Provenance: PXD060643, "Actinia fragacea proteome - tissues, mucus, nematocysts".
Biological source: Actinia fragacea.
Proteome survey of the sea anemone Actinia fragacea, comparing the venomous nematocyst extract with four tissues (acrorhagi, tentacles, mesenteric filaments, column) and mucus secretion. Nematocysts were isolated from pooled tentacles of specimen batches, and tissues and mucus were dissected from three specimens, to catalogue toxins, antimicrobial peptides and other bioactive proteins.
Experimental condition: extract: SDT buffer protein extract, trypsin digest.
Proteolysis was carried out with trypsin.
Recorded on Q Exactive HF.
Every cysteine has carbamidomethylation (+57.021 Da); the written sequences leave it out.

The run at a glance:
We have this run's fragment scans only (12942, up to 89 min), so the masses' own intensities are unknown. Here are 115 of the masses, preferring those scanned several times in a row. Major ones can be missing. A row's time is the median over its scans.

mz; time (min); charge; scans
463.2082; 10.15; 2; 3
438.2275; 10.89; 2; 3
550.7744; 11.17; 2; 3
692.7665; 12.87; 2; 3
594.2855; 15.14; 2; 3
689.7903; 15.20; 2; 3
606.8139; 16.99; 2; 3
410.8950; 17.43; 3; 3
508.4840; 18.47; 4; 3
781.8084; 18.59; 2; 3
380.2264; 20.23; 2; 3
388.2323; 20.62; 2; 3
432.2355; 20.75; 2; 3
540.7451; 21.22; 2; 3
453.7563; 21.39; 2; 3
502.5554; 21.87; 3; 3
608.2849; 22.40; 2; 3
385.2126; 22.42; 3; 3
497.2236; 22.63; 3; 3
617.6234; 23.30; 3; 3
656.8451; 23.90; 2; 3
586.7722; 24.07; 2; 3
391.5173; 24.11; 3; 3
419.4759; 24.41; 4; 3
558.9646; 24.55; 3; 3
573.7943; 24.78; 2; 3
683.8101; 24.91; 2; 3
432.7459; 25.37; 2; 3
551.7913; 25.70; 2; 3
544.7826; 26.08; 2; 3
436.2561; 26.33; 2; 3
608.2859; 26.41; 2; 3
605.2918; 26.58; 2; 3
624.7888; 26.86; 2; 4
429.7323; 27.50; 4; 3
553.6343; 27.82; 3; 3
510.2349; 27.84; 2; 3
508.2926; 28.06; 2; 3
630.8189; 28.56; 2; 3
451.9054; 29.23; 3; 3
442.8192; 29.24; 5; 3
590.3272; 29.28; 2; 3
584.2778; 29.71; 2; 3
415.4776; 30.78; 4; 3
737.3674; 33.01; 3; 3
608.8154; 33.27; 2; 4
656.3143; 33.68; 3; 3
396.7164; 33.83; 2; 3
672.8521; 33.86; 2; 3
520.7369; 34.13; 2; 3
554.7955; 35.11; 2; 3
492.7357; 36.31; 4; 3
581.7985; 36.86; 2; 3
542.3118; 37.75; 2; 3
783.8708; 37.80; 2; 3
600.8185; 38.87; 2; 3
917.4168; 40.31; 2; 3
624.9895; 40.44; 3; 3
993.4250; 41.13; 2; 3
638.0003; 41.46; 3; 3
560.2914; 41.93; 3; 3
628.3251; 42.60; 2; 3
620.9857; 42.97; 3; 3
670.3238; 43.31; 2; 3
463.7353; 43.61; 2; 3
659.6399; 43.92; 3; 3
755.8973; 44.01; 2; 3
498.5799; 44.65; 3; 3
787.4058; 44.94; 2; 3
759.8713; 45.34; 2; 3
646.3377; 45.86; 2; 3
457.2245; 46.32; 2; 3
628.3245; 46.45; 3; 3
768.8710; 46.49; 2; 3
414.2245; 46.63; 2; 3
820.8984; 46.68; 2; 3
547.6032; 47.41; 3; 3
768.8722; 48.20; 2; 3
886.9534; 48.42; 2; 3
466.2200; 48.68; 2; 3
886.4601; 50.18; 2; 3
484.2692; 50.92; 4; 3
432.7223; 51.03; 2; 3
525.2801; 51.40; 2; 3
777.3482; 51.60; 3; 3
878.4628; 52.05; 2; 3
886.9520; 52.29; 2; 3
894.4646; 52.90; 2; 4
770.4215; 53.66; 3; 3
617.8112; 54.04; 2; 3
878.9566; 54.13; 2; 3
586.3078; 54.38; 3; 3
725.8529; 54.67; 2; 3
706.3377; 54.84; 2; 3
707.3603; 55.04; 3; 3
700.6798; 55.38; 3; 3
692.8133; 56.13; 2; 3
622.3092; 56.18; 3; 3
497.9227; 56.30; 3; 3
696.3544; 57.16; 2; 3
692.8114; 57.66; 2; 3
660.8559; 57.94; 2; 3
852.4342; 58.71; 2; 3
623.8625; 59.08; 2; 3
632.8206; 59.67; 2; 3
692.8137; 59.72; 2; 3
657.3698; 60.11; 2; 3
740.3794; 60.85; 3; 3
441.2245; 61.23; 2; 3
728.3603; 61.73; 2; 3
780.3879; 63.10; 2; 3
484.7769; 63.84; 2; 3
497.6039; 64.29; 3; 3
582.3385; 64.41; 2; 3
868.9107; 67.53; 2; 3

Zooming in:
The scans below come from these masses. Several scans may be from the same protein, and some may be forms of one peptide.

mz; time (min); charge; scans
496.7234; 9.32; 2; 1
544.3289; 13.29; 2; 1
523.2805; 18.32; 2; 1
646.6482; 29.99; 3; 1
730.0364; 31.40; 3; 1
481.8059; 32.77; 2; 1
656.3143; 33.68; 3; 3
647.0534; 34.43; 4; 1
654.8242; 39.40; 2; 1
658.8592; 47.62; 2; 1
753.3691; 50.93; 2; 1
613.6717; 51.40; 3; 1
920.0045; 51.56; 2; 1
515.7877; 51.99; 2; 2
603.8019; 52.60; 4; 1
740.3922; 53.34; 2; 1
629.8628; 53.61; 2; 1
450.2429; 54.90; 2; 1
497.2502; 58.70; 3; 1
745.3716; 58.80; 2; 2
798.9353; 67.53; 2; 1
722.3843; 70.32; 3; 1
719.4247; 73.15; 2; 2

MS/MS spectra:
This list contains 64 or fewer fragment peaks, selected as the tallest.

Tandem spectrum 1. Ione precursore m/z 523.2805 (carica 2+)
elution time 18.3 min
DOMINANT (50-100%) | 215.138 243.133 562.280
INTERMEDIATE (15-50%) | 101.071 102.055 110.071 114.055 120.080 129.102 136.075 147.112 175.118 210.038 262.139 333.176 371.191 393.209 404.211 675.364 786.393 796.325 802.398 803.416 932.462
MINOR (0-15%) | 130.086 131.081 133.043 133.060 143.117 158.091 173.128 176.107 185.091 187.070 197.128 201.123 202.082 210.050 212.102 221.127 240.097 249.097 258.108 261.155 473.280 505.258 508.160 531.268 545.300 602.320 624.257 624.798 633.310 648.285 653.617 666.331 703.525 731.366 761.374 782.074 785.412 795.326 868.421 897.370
Proposed sequence: LEQLGTAADK, 0.99
Protein: Sorbitol dehydrogenase (LOC116290256, A0A6P8HKA1, Actinia tenebrosa)
Peak labels: 101.071 (imm Q); 102.055 (imm E); 129.102 (y1-H2O); 130.086 (y1-NH3); 147.112 (y1); 187.070 (AD internal); 215.138 (a2); 240.097 (EQ-H2O internal); 243.133 (b2); 258.108 (EQ internal); 262.139 (y2); 333.176 (y3); 371.191 (b3); 393.209 (y8-H2O++); 404.211 (y4); 505.258 (y5); 562.280 (y6); 675.364 (y7); 785.412 (y8-H2O); 786.393 (y8-NH3); 803.416 (y8); 932.462 (y9)

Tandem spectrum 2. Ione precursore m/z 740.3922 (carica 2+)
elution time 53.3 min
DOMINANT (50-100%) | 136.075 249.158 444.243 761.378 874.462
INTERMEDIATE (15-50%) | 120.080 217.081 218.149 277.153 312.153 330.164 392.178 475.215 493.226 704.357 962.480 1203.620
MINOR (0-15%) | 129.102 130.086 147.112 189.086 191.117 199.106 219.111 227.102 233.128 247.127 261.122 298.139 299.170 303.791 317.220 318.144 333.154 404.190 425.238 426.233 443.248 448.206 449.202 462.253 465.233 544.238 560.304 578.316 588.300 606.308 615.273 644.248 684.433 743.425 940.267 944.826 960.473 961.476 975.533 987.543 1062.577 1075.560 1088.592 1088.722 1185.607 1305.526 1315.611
Proposed sequence: YIDTLIGPYPEAK, 0.99
Protein: Uncharacterized protein LOC116297910 (LOC116297910, A0A6P8I3Q6, Actinia tenebrosa)
Peak labels: 129.102 (y1-H2O); 130.086 (y1-NH3); 136.075 (imm Y); 147.112 (y1); 189.086 (DT-CO internal); 199.106 (PE-CO internal); 217.081 (DT internal); 218.149 (y2); 227.102 (PE internal); 233.128 (PY-CO internal); 249.158 (a2); 261.122 (PY internal); 277.153 (b2); 298.139 (PEA internal); 318.144 (GPY internal); 330.164 (y3-NH3); 392.178 (b3); 426.233 (y4-H2O); 443.248 (IDTL internal); 444.243 (y4); 465.233 (a4); 475.215 (b4-H2O); 493.226 (b4); 578.316 (a5); 588.300 (b5-H2O); 606.308 (b5); 704.357 (y6); 761.378 (y7); 874.462 (y8); 987.543 (y9); 1088.592 (y10); 1185.607 (y11-H2O); 1203.620 (y11)

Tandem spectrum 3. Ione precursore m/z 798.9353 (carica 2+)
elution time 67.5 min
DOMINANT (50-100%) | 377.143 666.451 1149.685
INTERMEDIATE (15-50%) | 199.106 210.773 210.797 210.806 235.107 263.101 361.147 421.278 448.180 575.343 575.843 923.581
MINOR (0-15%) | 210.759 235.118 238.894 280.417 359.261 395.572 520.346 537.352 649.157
Proposed sequence: DFNAPEGSLPPLLVK, 0.90
Protein: Uncharacterized protein LOC116297910 (LOC116297910, A0A6P8I3Q6, Actinia tenebrosa)
Peak labels: 235.107 (a2); 263.101 (b2); 359.261 (y3); 377.143 (b3); 421.278 (LPPL internal); 448.180 (b4); 520.346 (PPLLV internal); 575.343 (y11++); 575.843 (y11++ 13C); 666.451 (y6); 923.581 (y9); 1149.685 (y11)

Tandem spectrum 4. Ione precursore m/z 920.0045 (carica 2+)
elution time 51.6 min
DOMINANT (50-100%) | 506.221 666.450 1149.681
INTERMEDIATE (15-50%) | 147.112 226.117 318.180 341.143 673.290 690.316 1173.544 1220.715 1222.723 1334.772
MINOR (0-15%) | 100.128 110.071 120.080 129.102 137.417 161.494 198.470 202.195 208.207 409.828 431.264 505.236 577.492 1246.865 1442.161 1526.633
Relative to scan 3, this peptide measures about 242.14 Da heavier. Recurring here: scan 3's y6 and y11. Moved by the same mass: scan 3's b2 to 505.236 (b4 here), b4 to 690.316 (b6 here).
Proposed sequence: NKDFNAPEGSLPPLLVK, 0.90
Protein: Uncharacterized protein LOC116297910 (LOC116297910, A0A6P8I3Q6, Actinia tenebrosa)
Peak labels: 120.080 (imm F); 129.102 (y1-H2O); 147.112 (y1); 226.117 (b2-NH3); 341.143 (b3-NH3); 505.236 (b4); 666.450 (y6); 673.290 (b6-NH3); 690.316 (b6); 1149.681 (y11); 1173.544 (b11); 1220.715 (y12)

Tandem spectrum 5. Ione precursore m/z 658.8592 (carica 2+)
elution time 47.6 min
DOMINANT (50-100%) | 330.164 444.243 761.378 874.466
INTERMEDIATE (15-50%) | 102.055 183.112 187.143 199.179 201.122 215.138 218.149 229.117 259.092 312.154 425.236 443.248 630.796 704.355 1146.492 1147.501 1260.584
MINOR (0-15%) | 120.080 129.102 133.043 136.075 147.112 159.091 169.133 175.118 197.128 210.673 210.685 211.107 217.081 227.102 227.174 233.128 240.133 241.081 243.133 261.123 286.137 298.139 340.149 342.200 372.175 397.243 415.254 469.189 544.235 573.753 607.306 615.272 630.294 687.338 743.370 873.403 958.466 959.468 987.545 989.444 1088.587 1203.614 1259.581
Compared with scan 2, the neutral mass is about 163.07 Da lighter. Recurring here: scan 2's y2, y4, y6, y7, y8, y9, y10 and y11. Moved by the same mass: scan 2's b3 to 229.117 (b2 here), b4 to 330.164 (b3 here), b5 to 443.248 (b4 here).
Proposed sequence: IDTLIGPYPEAK, 0.99
Protein: Uncharacterized protein LOC116297910 (LOC116297910, A0A6P8I3Q6, Actinia tenebrosa)
Peak labels: 102.055 (imm E); 129.102 (y1-H2O); 136.075 (imm Y); 147.112 (y1); 187.143 (TL-CO internal); 197.128 (TL-H2O internal); 199.179 (LI-CO internal); 201.122 (a2); 211.107 (b2-H2O); 215.138 (TL internal); 217.081 (DT internal); 218.149 (y2); 227.102 (PE internal); 227.174 (LI internal); 229.117 (b2); 233.128 (PY-CO internal); 261.123 (PY internal); 298.139 (PEA internal); 312.154 (b3-H2O); 330.164 (b3); 415.254 (a4); 425.236 (b4-H2O); 443.248 (b4); 444.243 (y4); 607.306 (y5); 687.338 (y6-NH3); 704.355 (y6); 743.370 (y7-H2O); 761.378 (y7); 874.466 (y8); 987.545 (y9); 1088.587 (y10); 1203.614 (y11)

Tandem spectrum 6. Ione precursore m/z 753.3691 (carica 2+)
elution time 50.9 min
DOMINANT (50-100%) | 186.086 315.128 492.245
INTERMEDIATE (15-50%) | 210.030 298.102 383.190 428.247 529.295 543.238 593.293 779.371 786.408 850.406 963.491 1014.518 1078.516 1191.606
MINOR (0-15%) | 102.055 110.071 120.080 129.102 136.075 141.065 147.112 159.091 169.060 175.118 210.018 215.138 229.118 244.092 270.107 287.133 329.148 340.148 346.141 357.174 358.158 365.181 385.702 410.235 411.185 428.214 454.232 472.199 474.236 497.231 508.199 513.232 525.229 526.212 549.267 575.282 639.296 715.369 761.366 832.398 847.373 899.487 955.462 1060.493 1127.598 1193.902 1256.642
Proposed sequence: ANELDIAWTPM[Oxidation]TK, 0.99
Protein: Fibronectin type III domain-containing protein-like (LOC116286544, A0A6P8GZP3, Actinia tenebrosa)
Peak labels: 102.055 (imm E); 129.102 (y1-H2O); 147.112 (y1); 159.091 (imm W); 169.060 (b2-NH3); 186.086 (b2); 229.118 (LD internal); 244.092 (NE internal); 287.133 (a3); 298.102 (b3-NH3); 315.128 (b3); 340.148 (ELD-H2O internal); 346.141 (TPM[Oxidation] internal); 357.174 (NEL internal); 358.158 (ELD internal); 411.185 (b4-NH3); 428.214 (b4); 428.247 (y4-CH4SO); 472.199 (NELD internal); 474.236 (y4-H2O); 492.245 (y4); 525.229 (b5-H2O); 526.212 (b5-NH3); 529.295 (y5-CH4SO); 543.238 (b5); 575.282 (y5-H2O); 593.293 (y5); 639.296 (b6-NH3); 715.369 (y6-CH4SO); 761.366 (y6-H2O); 779.371 (y6); 786.408 (y7-CH4SO); 832.398 (y7-H2O); 850.406 (y7); 899.487 (y8-CH4SO); 963.491 (y8); 1014.518 (y9-CH4SO); 1078.516 (y9); 1127.598 (y10-CH4SO); 1191.606 (y10); 1256.642 (y11-CH4SO)

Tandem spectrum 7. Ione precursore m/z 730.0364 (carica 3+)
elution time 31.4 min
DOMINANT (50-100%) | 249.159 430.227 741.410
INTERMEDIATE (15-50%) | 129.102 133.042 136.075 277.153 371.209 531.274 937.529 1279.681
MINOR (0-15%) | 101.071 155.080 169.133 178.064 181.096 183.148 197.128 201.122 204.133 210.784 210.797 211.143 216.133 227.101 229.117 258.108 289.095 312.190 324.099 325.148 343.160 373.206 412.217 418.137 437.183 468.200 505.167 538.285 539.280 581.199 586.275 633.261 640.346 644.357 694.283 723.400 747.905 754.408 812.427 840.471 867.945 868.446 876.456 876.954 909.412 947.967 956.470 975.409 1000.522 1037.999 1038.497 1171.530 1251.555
Proposed sequence: LYSQESKPGCTPVPITPEGK, 0.90
Protein: Uncharacterized protein LOC116297910 (LOC116297910, A0A6P8I3Q6, Actinia tenebrosa)
Peak labels: 101.071 (imm Q); 129.102 (y1-H2O); 133.042 (imm C(cam)); 136.075 (imm Y); 155.080 (PG internal); 169.133 (PV-CO internal); 183.148 (PI-CO internal); 197.128 (PV internal); 204.133 (y2); 211.143 (PI internal); 216.133 (SK internal); 227.101 (PE internal); 249.159 (a2); 258.108 (QE internal); 277.153 (b2); 312.190 (PIT internal); 371.209 (y7++); 412.217 (y4-H2O); 430.227 (y4); 531.274 (y5); 538.285 (PITPE internal); 644.357 (y6); 723.400 (y7-H2O); 741.410 (y7); 840.471 (y8); 937.529 (y9); 947.967 (y18-NH3++); 956.470 (y18++); 1037.999 (y19++); 1038.497 (y19++ 13C); 1251.555 (b11)

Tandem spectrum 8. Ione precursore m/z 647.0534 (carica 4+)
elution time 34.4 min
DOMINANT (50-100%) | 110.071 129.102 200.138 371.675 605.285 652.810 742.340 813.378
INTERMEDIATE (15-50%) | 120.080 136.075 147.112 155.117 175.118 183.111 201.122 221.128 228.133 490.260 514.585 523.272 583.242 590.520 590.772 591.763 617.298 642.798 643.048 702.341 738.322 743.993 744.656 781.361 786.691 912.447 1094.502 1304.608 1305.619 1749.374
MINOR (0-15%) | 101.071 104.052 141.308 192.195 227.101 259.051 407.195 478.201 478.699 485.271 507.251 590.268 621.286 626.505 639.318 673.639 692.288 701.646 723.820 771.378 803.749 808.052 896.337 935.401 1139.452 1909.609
Proposed sequence: NIKEEDAMNHVAGYTVAHDVSER, 0.90
Protein: Fumarylacetoacetate hydrolase domain-containing protein 2-like (LOC116302201, A0A6P8IKK9, Actinia tenebrosa)
Peak labels: 104.052 (imm M); 110.071 (imm H); 136.075 (imm Y); 175.118 (y1); 183.111 (TV-H2O internal); 200.138 (a2); 201.122 (TV internal); 228.133 (b2); 371.675 (y6++); 407.195 (y7++); 485.271 (b4); 490.260 (y4); 507.251 (y9++); 583.242 (b10-NH3++); 590.268 (y21++++); 590.520 (y21++++ 13C); 590.772 (y21++++ 13C2); 591.763 (b10++); 605.285 (y5); 617.298 (y11++); 642.798 (p-NH3++++); 643.048 (p-NH3++++ 13C); 652.810 (y12++); 702.341 (y13++); 742.340 (y6); 743.993 (y20+++); 786.691 (y21+++); 813.378 (y7); 912.447 (y8); 1304.608 (y12); 1305.619 (y12 13C)

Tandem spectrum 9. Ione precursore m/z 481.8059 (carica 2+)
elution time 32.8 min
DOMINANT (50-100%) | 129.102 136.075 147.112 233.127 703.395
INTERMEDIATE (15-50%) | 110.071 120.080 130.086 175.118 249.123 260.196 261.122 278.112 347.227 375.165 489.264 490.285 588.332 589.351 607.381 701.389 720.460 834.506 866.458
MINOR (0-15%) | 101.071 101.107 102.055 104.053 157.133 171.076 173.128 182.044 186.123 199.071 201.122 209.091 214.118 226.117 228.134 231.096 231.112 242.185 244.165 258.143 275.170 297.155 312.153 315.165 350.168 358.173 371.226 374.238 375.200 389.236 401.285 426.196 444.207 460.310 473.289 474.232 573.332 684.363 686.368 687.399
Proposed sequence: KNLFISLK, 0.99
Protein: Fibronectin type III domain-containing protein-like (LOC116286544, A0A6P8GZP3, Actinia tenebrosa)
Peak labels: 101.107 (a1); 120.080 (imm F); 129.102 (y1-H2O); 130.086 (y1-NH3); 147.112 (y1); 226.117 (b2-NH3); 242.185 (y2-H2O); 260.196 (y2); 347.227 (y3); 375.200 (NLF internal); 460.310 (y4); 473.289 (p-NH3++); 607.381 (y5); 720.460 (y6); 834.506 (y7)

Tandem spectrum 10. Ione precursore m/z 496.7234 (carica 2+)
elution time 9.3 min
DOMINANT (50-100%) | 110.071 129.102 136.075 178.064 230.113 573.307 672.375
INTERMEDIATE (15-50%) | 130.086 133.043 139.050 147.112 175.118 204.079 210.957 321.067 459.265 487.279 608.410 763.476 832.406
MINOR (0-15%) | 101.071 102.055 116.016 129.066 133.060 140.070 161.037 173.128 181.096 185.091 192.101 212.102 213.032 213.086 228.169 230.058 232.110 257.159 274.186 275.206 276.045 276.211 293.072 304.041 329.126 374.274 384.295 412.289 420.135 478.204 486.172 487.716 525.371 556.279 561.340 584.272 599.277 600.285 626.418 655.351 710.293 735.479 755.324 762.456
Proposed sequence: CCVNGQVR, 0.99
Protein: Fumarylacetoacetate hydrolase domain-containing protein 2-like (LOC116302201, A0A6P8IKK9, Actinia tenebrosa)
Peak labels: 101.071 (imm Q); 133.043 (a1); 175.118 (y1); 257.159 (y2-NH3); 274.186 (y2); 293.072 (a2); 321.067 (b2); 420.135 (b3); 459.265 (y4); 487.716 (p-H2O++); 556.279 (y5-NH3); 573.307 (y5); 655.351 (y6-NH3); 672.375 (y6); 832.406 (y7)

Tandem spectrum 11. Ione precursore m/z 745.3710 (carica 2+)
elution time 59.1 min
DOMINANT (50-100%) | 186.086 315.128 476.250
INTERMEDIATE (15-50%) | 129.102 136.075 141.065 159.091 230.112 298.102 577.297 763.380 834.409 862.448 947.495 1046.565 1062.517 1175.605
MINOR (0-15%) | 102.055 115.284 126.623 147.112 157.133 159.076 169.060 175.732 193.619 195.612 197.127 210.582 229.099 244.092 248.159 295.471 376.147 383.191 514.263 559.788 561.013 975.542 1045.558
Against scan 6, this peptide measures about 16.00 Da lighter. The peaks in common include scan 6's b2, b3 and y1. Moved by the same mass: scan 6's y4 to 476.250, y5 to 577.297, y6 to 763.380, y7 to 834.409, y8 to 947.495.
Proposed sequence: ANELDIAWTPMTK, 0.99
Protein: Fibronectin type III domain-containing protein-like (LOC116286544, A0A6P8GZP3, Actinia tenebrosa)
Peak labels: 102.055 (imm E); 129.102 (y1-H2O); 147.112 (y1); 159.091 (imm W); 169.060 (b2-NH3); 186.086 (b2); 229.099 (PM internal); 244.092 (NE internal); 248.159 (y2); 298.102 (b3-NH3); 315.128 (b3); 476.250 (y4); 577.297 (y5); 763.380 (y6); 834.409 (y7); 947.495 (y8); 1062.517 (y9); 1175.605 (y10)

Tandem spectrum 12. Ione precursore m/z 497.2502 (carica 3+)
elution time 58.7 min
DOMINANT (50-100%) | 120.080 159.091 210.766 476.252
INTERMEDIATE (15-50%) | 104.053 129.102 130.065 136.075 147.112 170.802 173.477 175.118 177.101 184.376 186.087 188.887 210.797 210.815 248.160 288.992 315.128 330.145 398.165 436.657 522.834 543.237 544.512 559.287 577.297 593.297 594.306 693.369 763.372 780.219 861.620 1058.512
Same neutral mass as scan 11, in a different charge state and at about the same time. Recurring here: that scan's b2, b3, y1, y2, y4, y5 and y6.
Proposed sequence: ANELDIAWTPMTK, 0.99
Protein: Fibronectin type III domain-containing protein-like (LOC116286544, A0A6P8GZP3, Actinia tenebrosa)
Peak labels: 104.053 (imm M); 129.102 (y1-H2O); 147.112 (y1); 159.091 (imm W); 186.087 (b2); 248.160 (y2); 315.128 (b3); 330.145 (TPM internal); 476.252 (y4); 543.237 (b5); 559.287 (y5-H2O); 577.297 (y5); 763.372 (y6)

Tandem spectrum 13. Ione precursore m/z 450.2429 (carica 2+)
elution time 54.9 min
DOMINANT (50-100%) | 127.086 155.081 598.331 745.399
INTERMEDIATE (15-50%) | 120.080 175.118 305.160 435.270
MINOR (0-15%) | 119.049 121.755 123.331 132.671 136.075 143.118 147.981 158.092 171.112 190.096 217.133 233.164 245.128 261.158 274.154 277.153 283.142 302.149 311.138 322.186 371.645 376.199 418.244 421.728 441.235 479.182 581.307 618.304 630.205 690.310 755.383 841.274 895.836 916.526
Proposed sequence: GPFYLFR, 0.99
Protein: Fibronectin type III domain-containing protein-like (LOC116286544, A0A6P8GZP3, Actinia tenebrosa)
Peak labels: 120.080 (imm F); 127.086 (a2); 136.075 (imm Y); 155.081 (b2); 158.092 (y1-NH3); 175.118 (y1); 217.133 (PF-CO internal); 233.164 (LF-CO internal); 245.128 (PF internal); 261.158 (LF internal); 274.154 (a3); 277.153 (YL internal); 283.142 (FY-CO internal); 302.149 (b3); 305.160 (y2-NH3); 311.138 (FY internal); 322.186 (y2); 418.244 (y3-NH3); 421.728 (y6++); 435.270 (y3); 441.235 (p-H2O++); 581.307 (y4-NH3); 598.331 (y4); 745.399 (y5)

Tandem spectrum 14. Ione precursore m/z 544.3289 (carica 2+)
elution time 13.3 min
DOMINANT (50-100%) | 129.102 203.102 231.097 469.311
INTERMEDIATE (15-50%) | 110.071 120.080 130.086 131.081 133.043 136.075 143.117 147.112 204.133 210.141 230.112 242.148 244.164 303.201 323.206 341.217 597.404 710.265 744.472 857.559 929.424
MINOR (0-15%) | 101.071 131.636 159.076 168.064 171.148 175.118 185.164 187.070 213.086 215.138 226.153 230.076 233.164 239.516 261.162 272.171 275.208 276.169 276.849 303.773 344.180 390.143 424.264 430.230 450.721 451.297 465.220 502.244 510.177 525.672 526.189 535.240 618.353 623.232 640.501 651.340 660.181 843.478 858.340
Proposed sequence: TEIFKPPKK, 0.95
Protein: Fibronectin type III domain-containing protein-like (LOC116286544, A0A6P8GZP3, Actinia tenebrosa)
Peak labels: 120.080 (imm F); 129.102 (y1-H2O); 130.086 (y1-NH3); 147.112 (y1); 203.102 (a2); 213.086 (b2-H2O); 231.097 (b2); 275.208 (y2); 323.206 (KPP internal); 344.180 (b3); 469.311 (y4); 597.404 (y5); 744.472 (y6); 857.559 (y7)

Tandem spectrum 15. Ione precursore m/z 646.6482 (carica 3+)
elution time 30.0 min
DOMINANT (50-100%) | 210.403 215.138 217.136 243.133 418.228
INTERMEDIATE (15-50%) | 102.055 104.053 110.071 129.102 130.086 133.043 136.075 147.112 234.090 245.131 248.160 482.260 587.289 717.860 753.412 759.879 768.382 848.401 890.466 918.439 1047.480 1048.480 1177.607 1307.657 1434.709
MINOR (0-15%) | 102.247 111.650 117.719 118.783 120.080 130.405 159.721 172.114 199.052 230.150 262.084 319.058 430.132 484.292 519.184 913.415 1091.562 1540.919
Proposed sequence: IECTGAESSIHTGIYATK, 0.99
Protein: Sorbitol dehydrogenase (LOC116290256, A0A6P8HKA1, Actinia tenebrosa)
Peak labels: 102.055 (imm E); 110.071 (imm H); 129.102 (y1-H2O); 130.086 (y1-NH3); 133.043 (imm C(cam)); 136.075 (imm Y); 147.112 (y1); 215.138 (a2); 230.150 (y2-H2O); 234.090 (CT-CO internal); 243.133 (b2); 248.160 (y2); 262.084 (CT internal); 482.260 (y4); 717.860 (y14++); 753.412 (y7); 759.879 (y15-NH3++); 768.382 (y15++); 848.401 (y16++); 890.466 (y8); 1177.607 (y11); 1434.709 (y14)

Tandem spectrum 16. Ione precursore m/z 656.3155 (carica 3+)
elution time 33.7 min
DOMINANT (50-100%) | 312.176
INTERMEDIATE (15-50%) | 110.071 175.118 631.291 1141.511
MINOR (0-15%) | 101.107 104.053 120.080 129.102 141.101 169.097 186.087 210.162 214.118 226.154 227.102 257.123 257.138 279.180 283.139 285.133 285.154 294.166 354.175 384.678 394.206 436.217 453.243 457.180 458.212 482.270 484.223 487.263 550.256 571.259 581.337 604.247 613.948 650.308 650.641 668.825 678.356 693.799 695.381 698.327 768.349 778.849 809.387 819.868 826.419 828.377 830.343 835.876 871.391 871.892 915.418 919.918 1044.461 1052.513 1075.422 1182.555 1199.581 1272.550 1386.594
Proposed sequence: none found

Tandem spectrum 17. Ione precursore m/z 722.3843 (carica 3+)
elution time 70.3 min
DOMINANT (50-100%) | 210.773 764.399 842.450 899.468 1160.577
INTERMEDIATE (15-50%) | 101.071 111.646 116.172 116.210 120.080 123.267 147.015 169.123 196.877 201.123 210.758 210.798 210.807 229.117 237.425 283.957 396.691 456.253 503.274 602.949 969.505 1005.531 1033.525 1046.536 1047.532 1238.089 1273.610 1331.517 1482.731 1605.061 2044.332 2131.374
Proposed sequence: VEARPPNIQNFGPFYLFR, 0.90
Protein: Fibronectin type III domain-containing protein-like (LOC116286544, A0A6P8GZP3, Actinia tenebrosa)
Peak labels: 101.071 (imm Q); 120.080 (imm F); 201.123 (a2); 229.117 (b2); 456.253 (b4); 503.274 (b9++); 764.399 (b7); 842.450 (y6); 899.468 (y7); 1005.531 (b9); 1033.525 (y17++); 1046.536 (y8); 1160.577 (y9)

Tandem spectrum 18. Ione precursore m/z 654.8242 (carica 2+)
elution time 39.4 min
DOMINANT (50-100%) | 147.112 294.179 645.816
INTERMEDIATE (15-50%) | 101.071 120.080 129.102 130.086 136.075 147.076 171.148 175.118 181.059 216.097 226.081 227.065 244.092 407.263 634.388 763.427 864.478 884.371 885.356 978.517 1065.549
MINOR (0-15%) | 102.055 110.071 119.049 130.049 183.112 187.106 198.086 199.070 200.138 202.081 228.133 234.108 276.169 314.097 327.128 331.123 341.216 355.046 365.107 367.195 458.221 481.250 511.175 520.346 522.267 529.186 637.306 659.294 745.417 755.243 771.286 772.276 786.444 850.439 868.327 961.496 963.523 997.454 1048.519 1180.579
Proposed sequence: QDSNTENLIFK, 0.99
Protein: Fumarylacetoacetate hydrolase domain-containing protein 2-like (LOC116302201, A0A6P8IKK9, Actinia tenebrosa)
Peak labels: 101.071 (a1); 102.055 (imm E); 120.080 (imm F); 129.102 (y1-H2O); 130.086 (y1-NH3); 147.112 (y1); 200.138 (NL-CO internal); 202.081 (SN internal); 216.097 (a2); 226.081 (b2-H2O); 227.065 (b2-NH3); 228.133 (NL internal); 244.092 (b2); 276.169 (y2-H2O); 294.179 (y2); 314.097 (b3-NH3); 331.123 (b3); 341.216 (NLI internal); 407.263 (y3); 481.250 (y8-NH3++); 520.346 (y4); 529.186 (b5-NH3); 634.388 (y5); 645.816 (p-H2O++); 745.417 (y6-H2O); 763.427 (y6); 771.286 (b7-H2O); 772.276 (b7-NH3); 864.478 (y7); 884.371 (b8-H2O); 885.356 (b8-NH3); 961.496 (y8-NH3); 978.517 (y8); 997.454 (b9-H2O); 1048.519 (y9-NH3); 1065.549 (y9); 1180.579 (y10)
Looks chimeric with: ESQLSQISM[Oxidation]LR, 2+, precursor 654.33. Ions: 175.118 (y1); 458.221 (b4); 522.267 (y4); 850.439 (y7); 963.523 (y8)

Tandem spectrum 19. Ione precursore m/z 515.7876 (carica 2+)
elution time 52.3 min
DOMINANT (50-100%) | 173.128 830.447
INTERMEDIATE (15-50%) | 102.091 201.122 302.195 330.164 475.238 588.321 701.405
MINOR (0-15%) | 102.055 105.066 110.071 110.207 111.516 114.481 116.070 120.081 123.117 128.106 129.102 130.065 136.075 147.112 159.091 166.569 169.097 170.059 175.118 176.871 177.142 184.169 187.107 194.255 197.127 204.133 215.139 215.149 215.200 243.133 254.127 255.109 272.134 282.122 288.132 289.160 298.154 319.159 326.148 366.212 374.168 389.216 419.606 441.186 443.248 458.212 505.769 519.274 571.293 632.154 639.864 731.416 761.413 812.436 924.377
Proposed sequence: SIELIWNR, 0.99
Protein: Fibronectin type III domain-containing protein-like (LOC116286544, A0A6P8GZP3, Actinia tenebrosa)
Peak labels: 102.055 (imm E); 159.091 (imm W); 173.128 (a2); 175.118 (y1); 201.122 (b2); 215.139 (IE-CO internal); 243.133 (IE internal); 272.134 (y2-NH3); 289.160 (y2); 330.164 (b3); 443.248 (b4); 458.212 (y3-NH3); 475.238 (y3); 571.293 (y4-NH3); 588.321 (y4); 701.405 (y5); 812.436 (y6-H2O); 830.447 (y6)

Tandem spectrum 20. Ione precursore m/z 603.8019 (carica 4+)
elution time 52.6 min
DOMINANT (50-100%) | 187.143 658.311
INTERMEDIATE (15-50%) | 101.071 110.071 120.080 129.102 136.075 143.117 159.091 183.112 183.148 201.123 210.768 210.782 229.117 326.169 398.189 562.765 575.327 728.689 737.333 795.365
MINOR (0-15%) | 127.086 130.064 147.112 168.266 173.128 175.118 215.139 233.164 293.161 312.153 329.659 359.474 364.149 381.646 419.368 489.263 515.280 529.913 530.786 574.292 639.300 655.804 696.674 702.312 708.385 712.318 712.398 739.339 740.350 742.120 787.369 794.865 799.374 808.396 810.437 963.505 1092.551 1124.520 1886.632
Proposed sequence: LDPLDKGTVYWSELHPEEAGR, 0.90
Protein: Uncharacterized protein LOC116297910 (LOC116297910, A0A6P8I3Q6, Actinia tenebrosa)
Peak labels: 110.071 (imm H); 136.075 (imm Y); 159.091 (imm W); 175.118 (y1); 201.123 (a2); 229.117 (b2); 326.169 (b3); 329.659 (y6++); 398.189 (y7++); 562.765 (y10++); 655.804 (y11++); 658.311 (y6); 728.689 (y19+++); 737.333 (y12++); 795.365 (y7); 1124.520 (y10)

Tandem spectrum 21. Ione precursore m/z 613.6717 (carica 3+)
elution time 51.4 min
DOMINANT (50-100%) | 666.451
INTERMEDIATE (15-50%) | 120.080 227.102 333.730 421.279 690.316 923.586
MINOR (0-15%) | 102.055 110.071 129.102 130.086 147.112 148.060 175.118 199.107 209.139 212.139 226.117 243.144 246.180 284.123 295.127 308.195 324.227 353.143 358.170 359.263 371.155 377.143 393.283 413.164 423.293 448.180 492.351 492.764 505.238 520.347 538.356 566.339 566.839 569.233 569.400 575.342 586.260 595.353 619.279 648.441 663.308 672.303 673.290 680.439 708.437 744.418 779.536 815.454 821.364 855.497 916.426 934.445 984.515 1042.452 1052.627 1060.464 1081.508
The same neutral mass as scan 4, in a different charge state and at about the same time. Shared peaks include scan 4's b4, b6, y1 and y6.
Proposed sequence: NKDFNAPEGSLPPLLVK, 0.99
Protein: Uncharacterized protein LOC116297910 (LOC116297910, A0A6P8I3Q6, Actinia tenebrosa)
Peak labels: 102.055 (imm E); 120.080 (imm F); 129.102 (y1-H2O); 130.086 (y1-NH3); 147.112 (y1); 199.107 (PE-CO internal); 226.117 (b2-NH3); 227.102 (PE internal); 243.144 (b2); 246.180 (y2); 284.123 (PEG internal); 308.195 (LPP internal); 324.227 (PLL internal); 333.730 (y6++); 358.170 (b3); 359.263 (y3); 371.155 (PEGS internal); 377.143 (DFN internal); 421.279 (LPPL internal); 423.293 (PLLV internal); 448.180 (DFNA internal); 505.238 (b4); 520.347 (PPLLV internal); 566.339 (y11-H2O++); 566.839 (y11-H2O++ 13C); 569.400 (y5); 575.342 (y11++); 619.279 (b5); 666.451 (y6); 672.303 (b6-H2O); 673.290 (b6-NH3); 690.316 (b6); 779.536 (y7); 923.586 (y9); 1042.452 (b10-H2O); 1052.627 (y10); 1060.464 (b10)

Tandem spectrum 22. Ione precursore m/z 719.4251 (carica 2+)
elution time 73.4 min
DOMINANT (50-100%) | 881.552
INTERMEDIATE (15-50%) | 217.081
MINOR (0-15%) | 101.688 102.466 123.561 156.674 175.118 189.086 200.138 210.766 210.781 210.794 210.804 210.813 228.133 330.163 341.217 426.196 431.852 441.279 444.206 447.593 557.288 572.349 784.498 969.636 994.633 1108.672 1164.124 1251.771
Proposed sequence: SEINLPIVNALVR, 0.99
Protein: Sorbitol dehydrogenase (LOC116290256, A0A6P8HKA1, Actinia tenebrosa)
Peak labels: 175.118 (y1); 189.086 (a2); 200.138 (IN-CO internal); 217.081 (b2); 228.133 (IN internal); 330.163 (b3); 341.217 (INL internal); 426.196 (b4-H2O); 441.279 (y8++); 444.206 (b4); 557.288 (b5); 572.349 (y5); 784.498 (y7); 881.552 (y8); 994.633 (y9); 1108.672 (y10)

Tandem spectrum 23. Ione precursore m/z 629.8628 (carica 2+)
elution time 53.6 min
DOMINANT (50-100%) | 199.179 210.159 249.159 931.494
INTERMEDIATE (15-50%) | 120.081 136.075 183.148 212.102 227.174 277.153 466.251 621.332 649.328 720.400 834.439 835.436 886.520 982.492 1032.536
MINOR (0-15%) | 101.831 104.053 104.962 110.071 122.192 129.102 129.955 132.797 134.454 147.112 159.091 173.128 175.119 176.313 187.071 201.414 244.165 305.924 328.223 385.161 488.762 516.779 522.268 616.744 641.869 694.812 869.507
Proposed sequence: ILTPNVVEFAR, 0.99
Protein: ATP-dependent (S)-NAD(P)H-hydrate dehydratase (LOC116304332, A0A6P8ISN3, Actinia tenebrosa)
Peak labels: 120.081 (imm F); 175.119 (y1); 199.179 (a2); 212.102 (PN internal); 227.174 (b2); 328.223 (b3); 466.251 (y8++); 516.779 (y9++); 522.268 (y4); 621.332 (y5); 720.400 (y6); 834.439 (y7); 835.436 (y7 13C); 931.494 (y8); 1032.536 (y9)

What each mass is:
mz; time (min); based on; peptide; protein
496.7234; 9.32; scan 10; CCVNGQVR; Fumarylacetoacetate hydrolase domain-containing protein 2-like (A0A6P8IKK9)
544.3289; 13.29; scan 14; TEIFKPPKK; Fibronectin type III domain-containing protein-like (A0A6P8GZP3)
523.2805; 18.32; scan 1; LEQLGTAADK; Sorbitol dehydrogenase (A0A6P8HKA1)
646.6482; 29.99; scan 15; IECTGAESSIHTGIYATK; Sorbitol dehydrogenase (A0A6P8HKA1)
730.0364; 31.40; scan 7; LYSQESKPGCTPVPITPEGK; Uncharacterized protein LOC116297910 (A0A6P8I3Q6)
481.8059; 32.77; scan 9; KNLFISLK; Fibronectin type III domain-containing protein-like (A0A6P8GZP3)
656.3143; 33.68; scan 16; no label; -
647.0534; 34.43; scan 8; NIKEEDAMNHVAGYTVAHDVSER; Fumarylacetoacetate hydrolase domain-containing protein 2-like (A0A6P8IKK9)
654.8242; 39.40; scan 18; QDSNTENLIFK; Fumarylacetoacetate hydrolase domain-containing protein 2-like (A0A6P8IKK9)
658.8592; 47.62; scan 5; IDTLIGPYPEAK; Uncharacterized protein LOC116297910 (A0A6P8I3Q6)
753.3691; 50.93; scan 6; ANELDIAWTPM[Oxidation]TK; Fibronectin type III domain-containing protein-like (A0A6P8GZP3)
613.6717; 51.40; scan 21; NKDFNAPEGSLPPLLVK; Uncharacterized protein LOC116297910 (A0A6P8I3Q6)
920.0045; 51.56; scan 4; NKDFNAPEGSLPPLLVK; Uncharacterized protein LOC116297910 (A0A6P8I3Q6)
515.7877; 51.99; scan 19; SIELIWNR; Fibronectin type III domain-containing protein-like (A0A6P8GZP3)
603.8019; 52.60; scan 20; LDPLDKGTVYWSELHPEEAGR; Uncharacterized protein LOC116297910 (A0A6P8I3Q6)
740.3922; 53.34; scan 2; YIDTLIGPYPEAK; Uncharacterized protein LOC116297910 (A0A6P8I3Q6)
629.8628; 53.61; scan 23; ILTPNVVEFAR; ATP-dependent (S)-NAD(P)H-hydrate dehydratase (A0A6P8ISN3)
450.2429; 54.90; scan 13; GPFYLFR; Fibronectin type III domain-containing protein-like (A0A6P8GZP3)
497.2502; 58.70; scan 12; ANELDIAWTPMTK; Fibronectin type III domain-containing protein-like (A0A6P8GZP3)
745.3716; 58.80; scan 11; ANELDIAWTPMTK; Fibronectin type III domain-containing protein-like (A0A6P8GZP3)
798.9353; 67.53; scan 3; DFNAPEGSLPPLLVK; Uncharacterized protein LOC116297910 (A0A6P8I3Q6)
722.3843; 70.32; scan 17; VEARPPNIQNFGPFYLFR; Fibronectin type III domain-containing protein-like (A0A6P8GZP3)
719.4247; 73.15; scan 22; SEINLPIVNALVR; Sorbitol dehydrogenase (A0A6P8HKA1)

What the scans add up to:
- Scans 1, 15 and 22: 3 peptides of Sorbitol dehydrogenase (LOC116290256, A0A6P8HKA1, Actinia tenebrosa). These scans cover residues 234-243, 245-262 and 275-287 of its 351 residues.
- Scans 2, 3, 4, 5, 7, 20 and 21: 6 peptides of Uncharacterized protein LOC116297910 (LOC116297910, A0A6P8I3Q6, Actinia tenebrosa). These scans cover residues 32-52, 104-123, 402-418 and 543-555 of its 654 residues.
- Scans 6, 9, 11, 12, 13, 14, 17 and 19: 6 peptides of Fibronectin type III domain-containing protein-like (LOC116286544, A0A6P8GZP3, Actinia tenebrosa). These scans cover residues 438-455, 532-547, 746-758 and 852-859 of its 1283 residues.
- Scans 8, 10 and 18: 3 peptides of Fumarylacetoacetate hydrolase domain-containing protein 2-like (LOC116302201, A0A6P8IKK9, Actinia tenebrosa). These scans cover residues 144-166 and 209-227 of its 288 residues.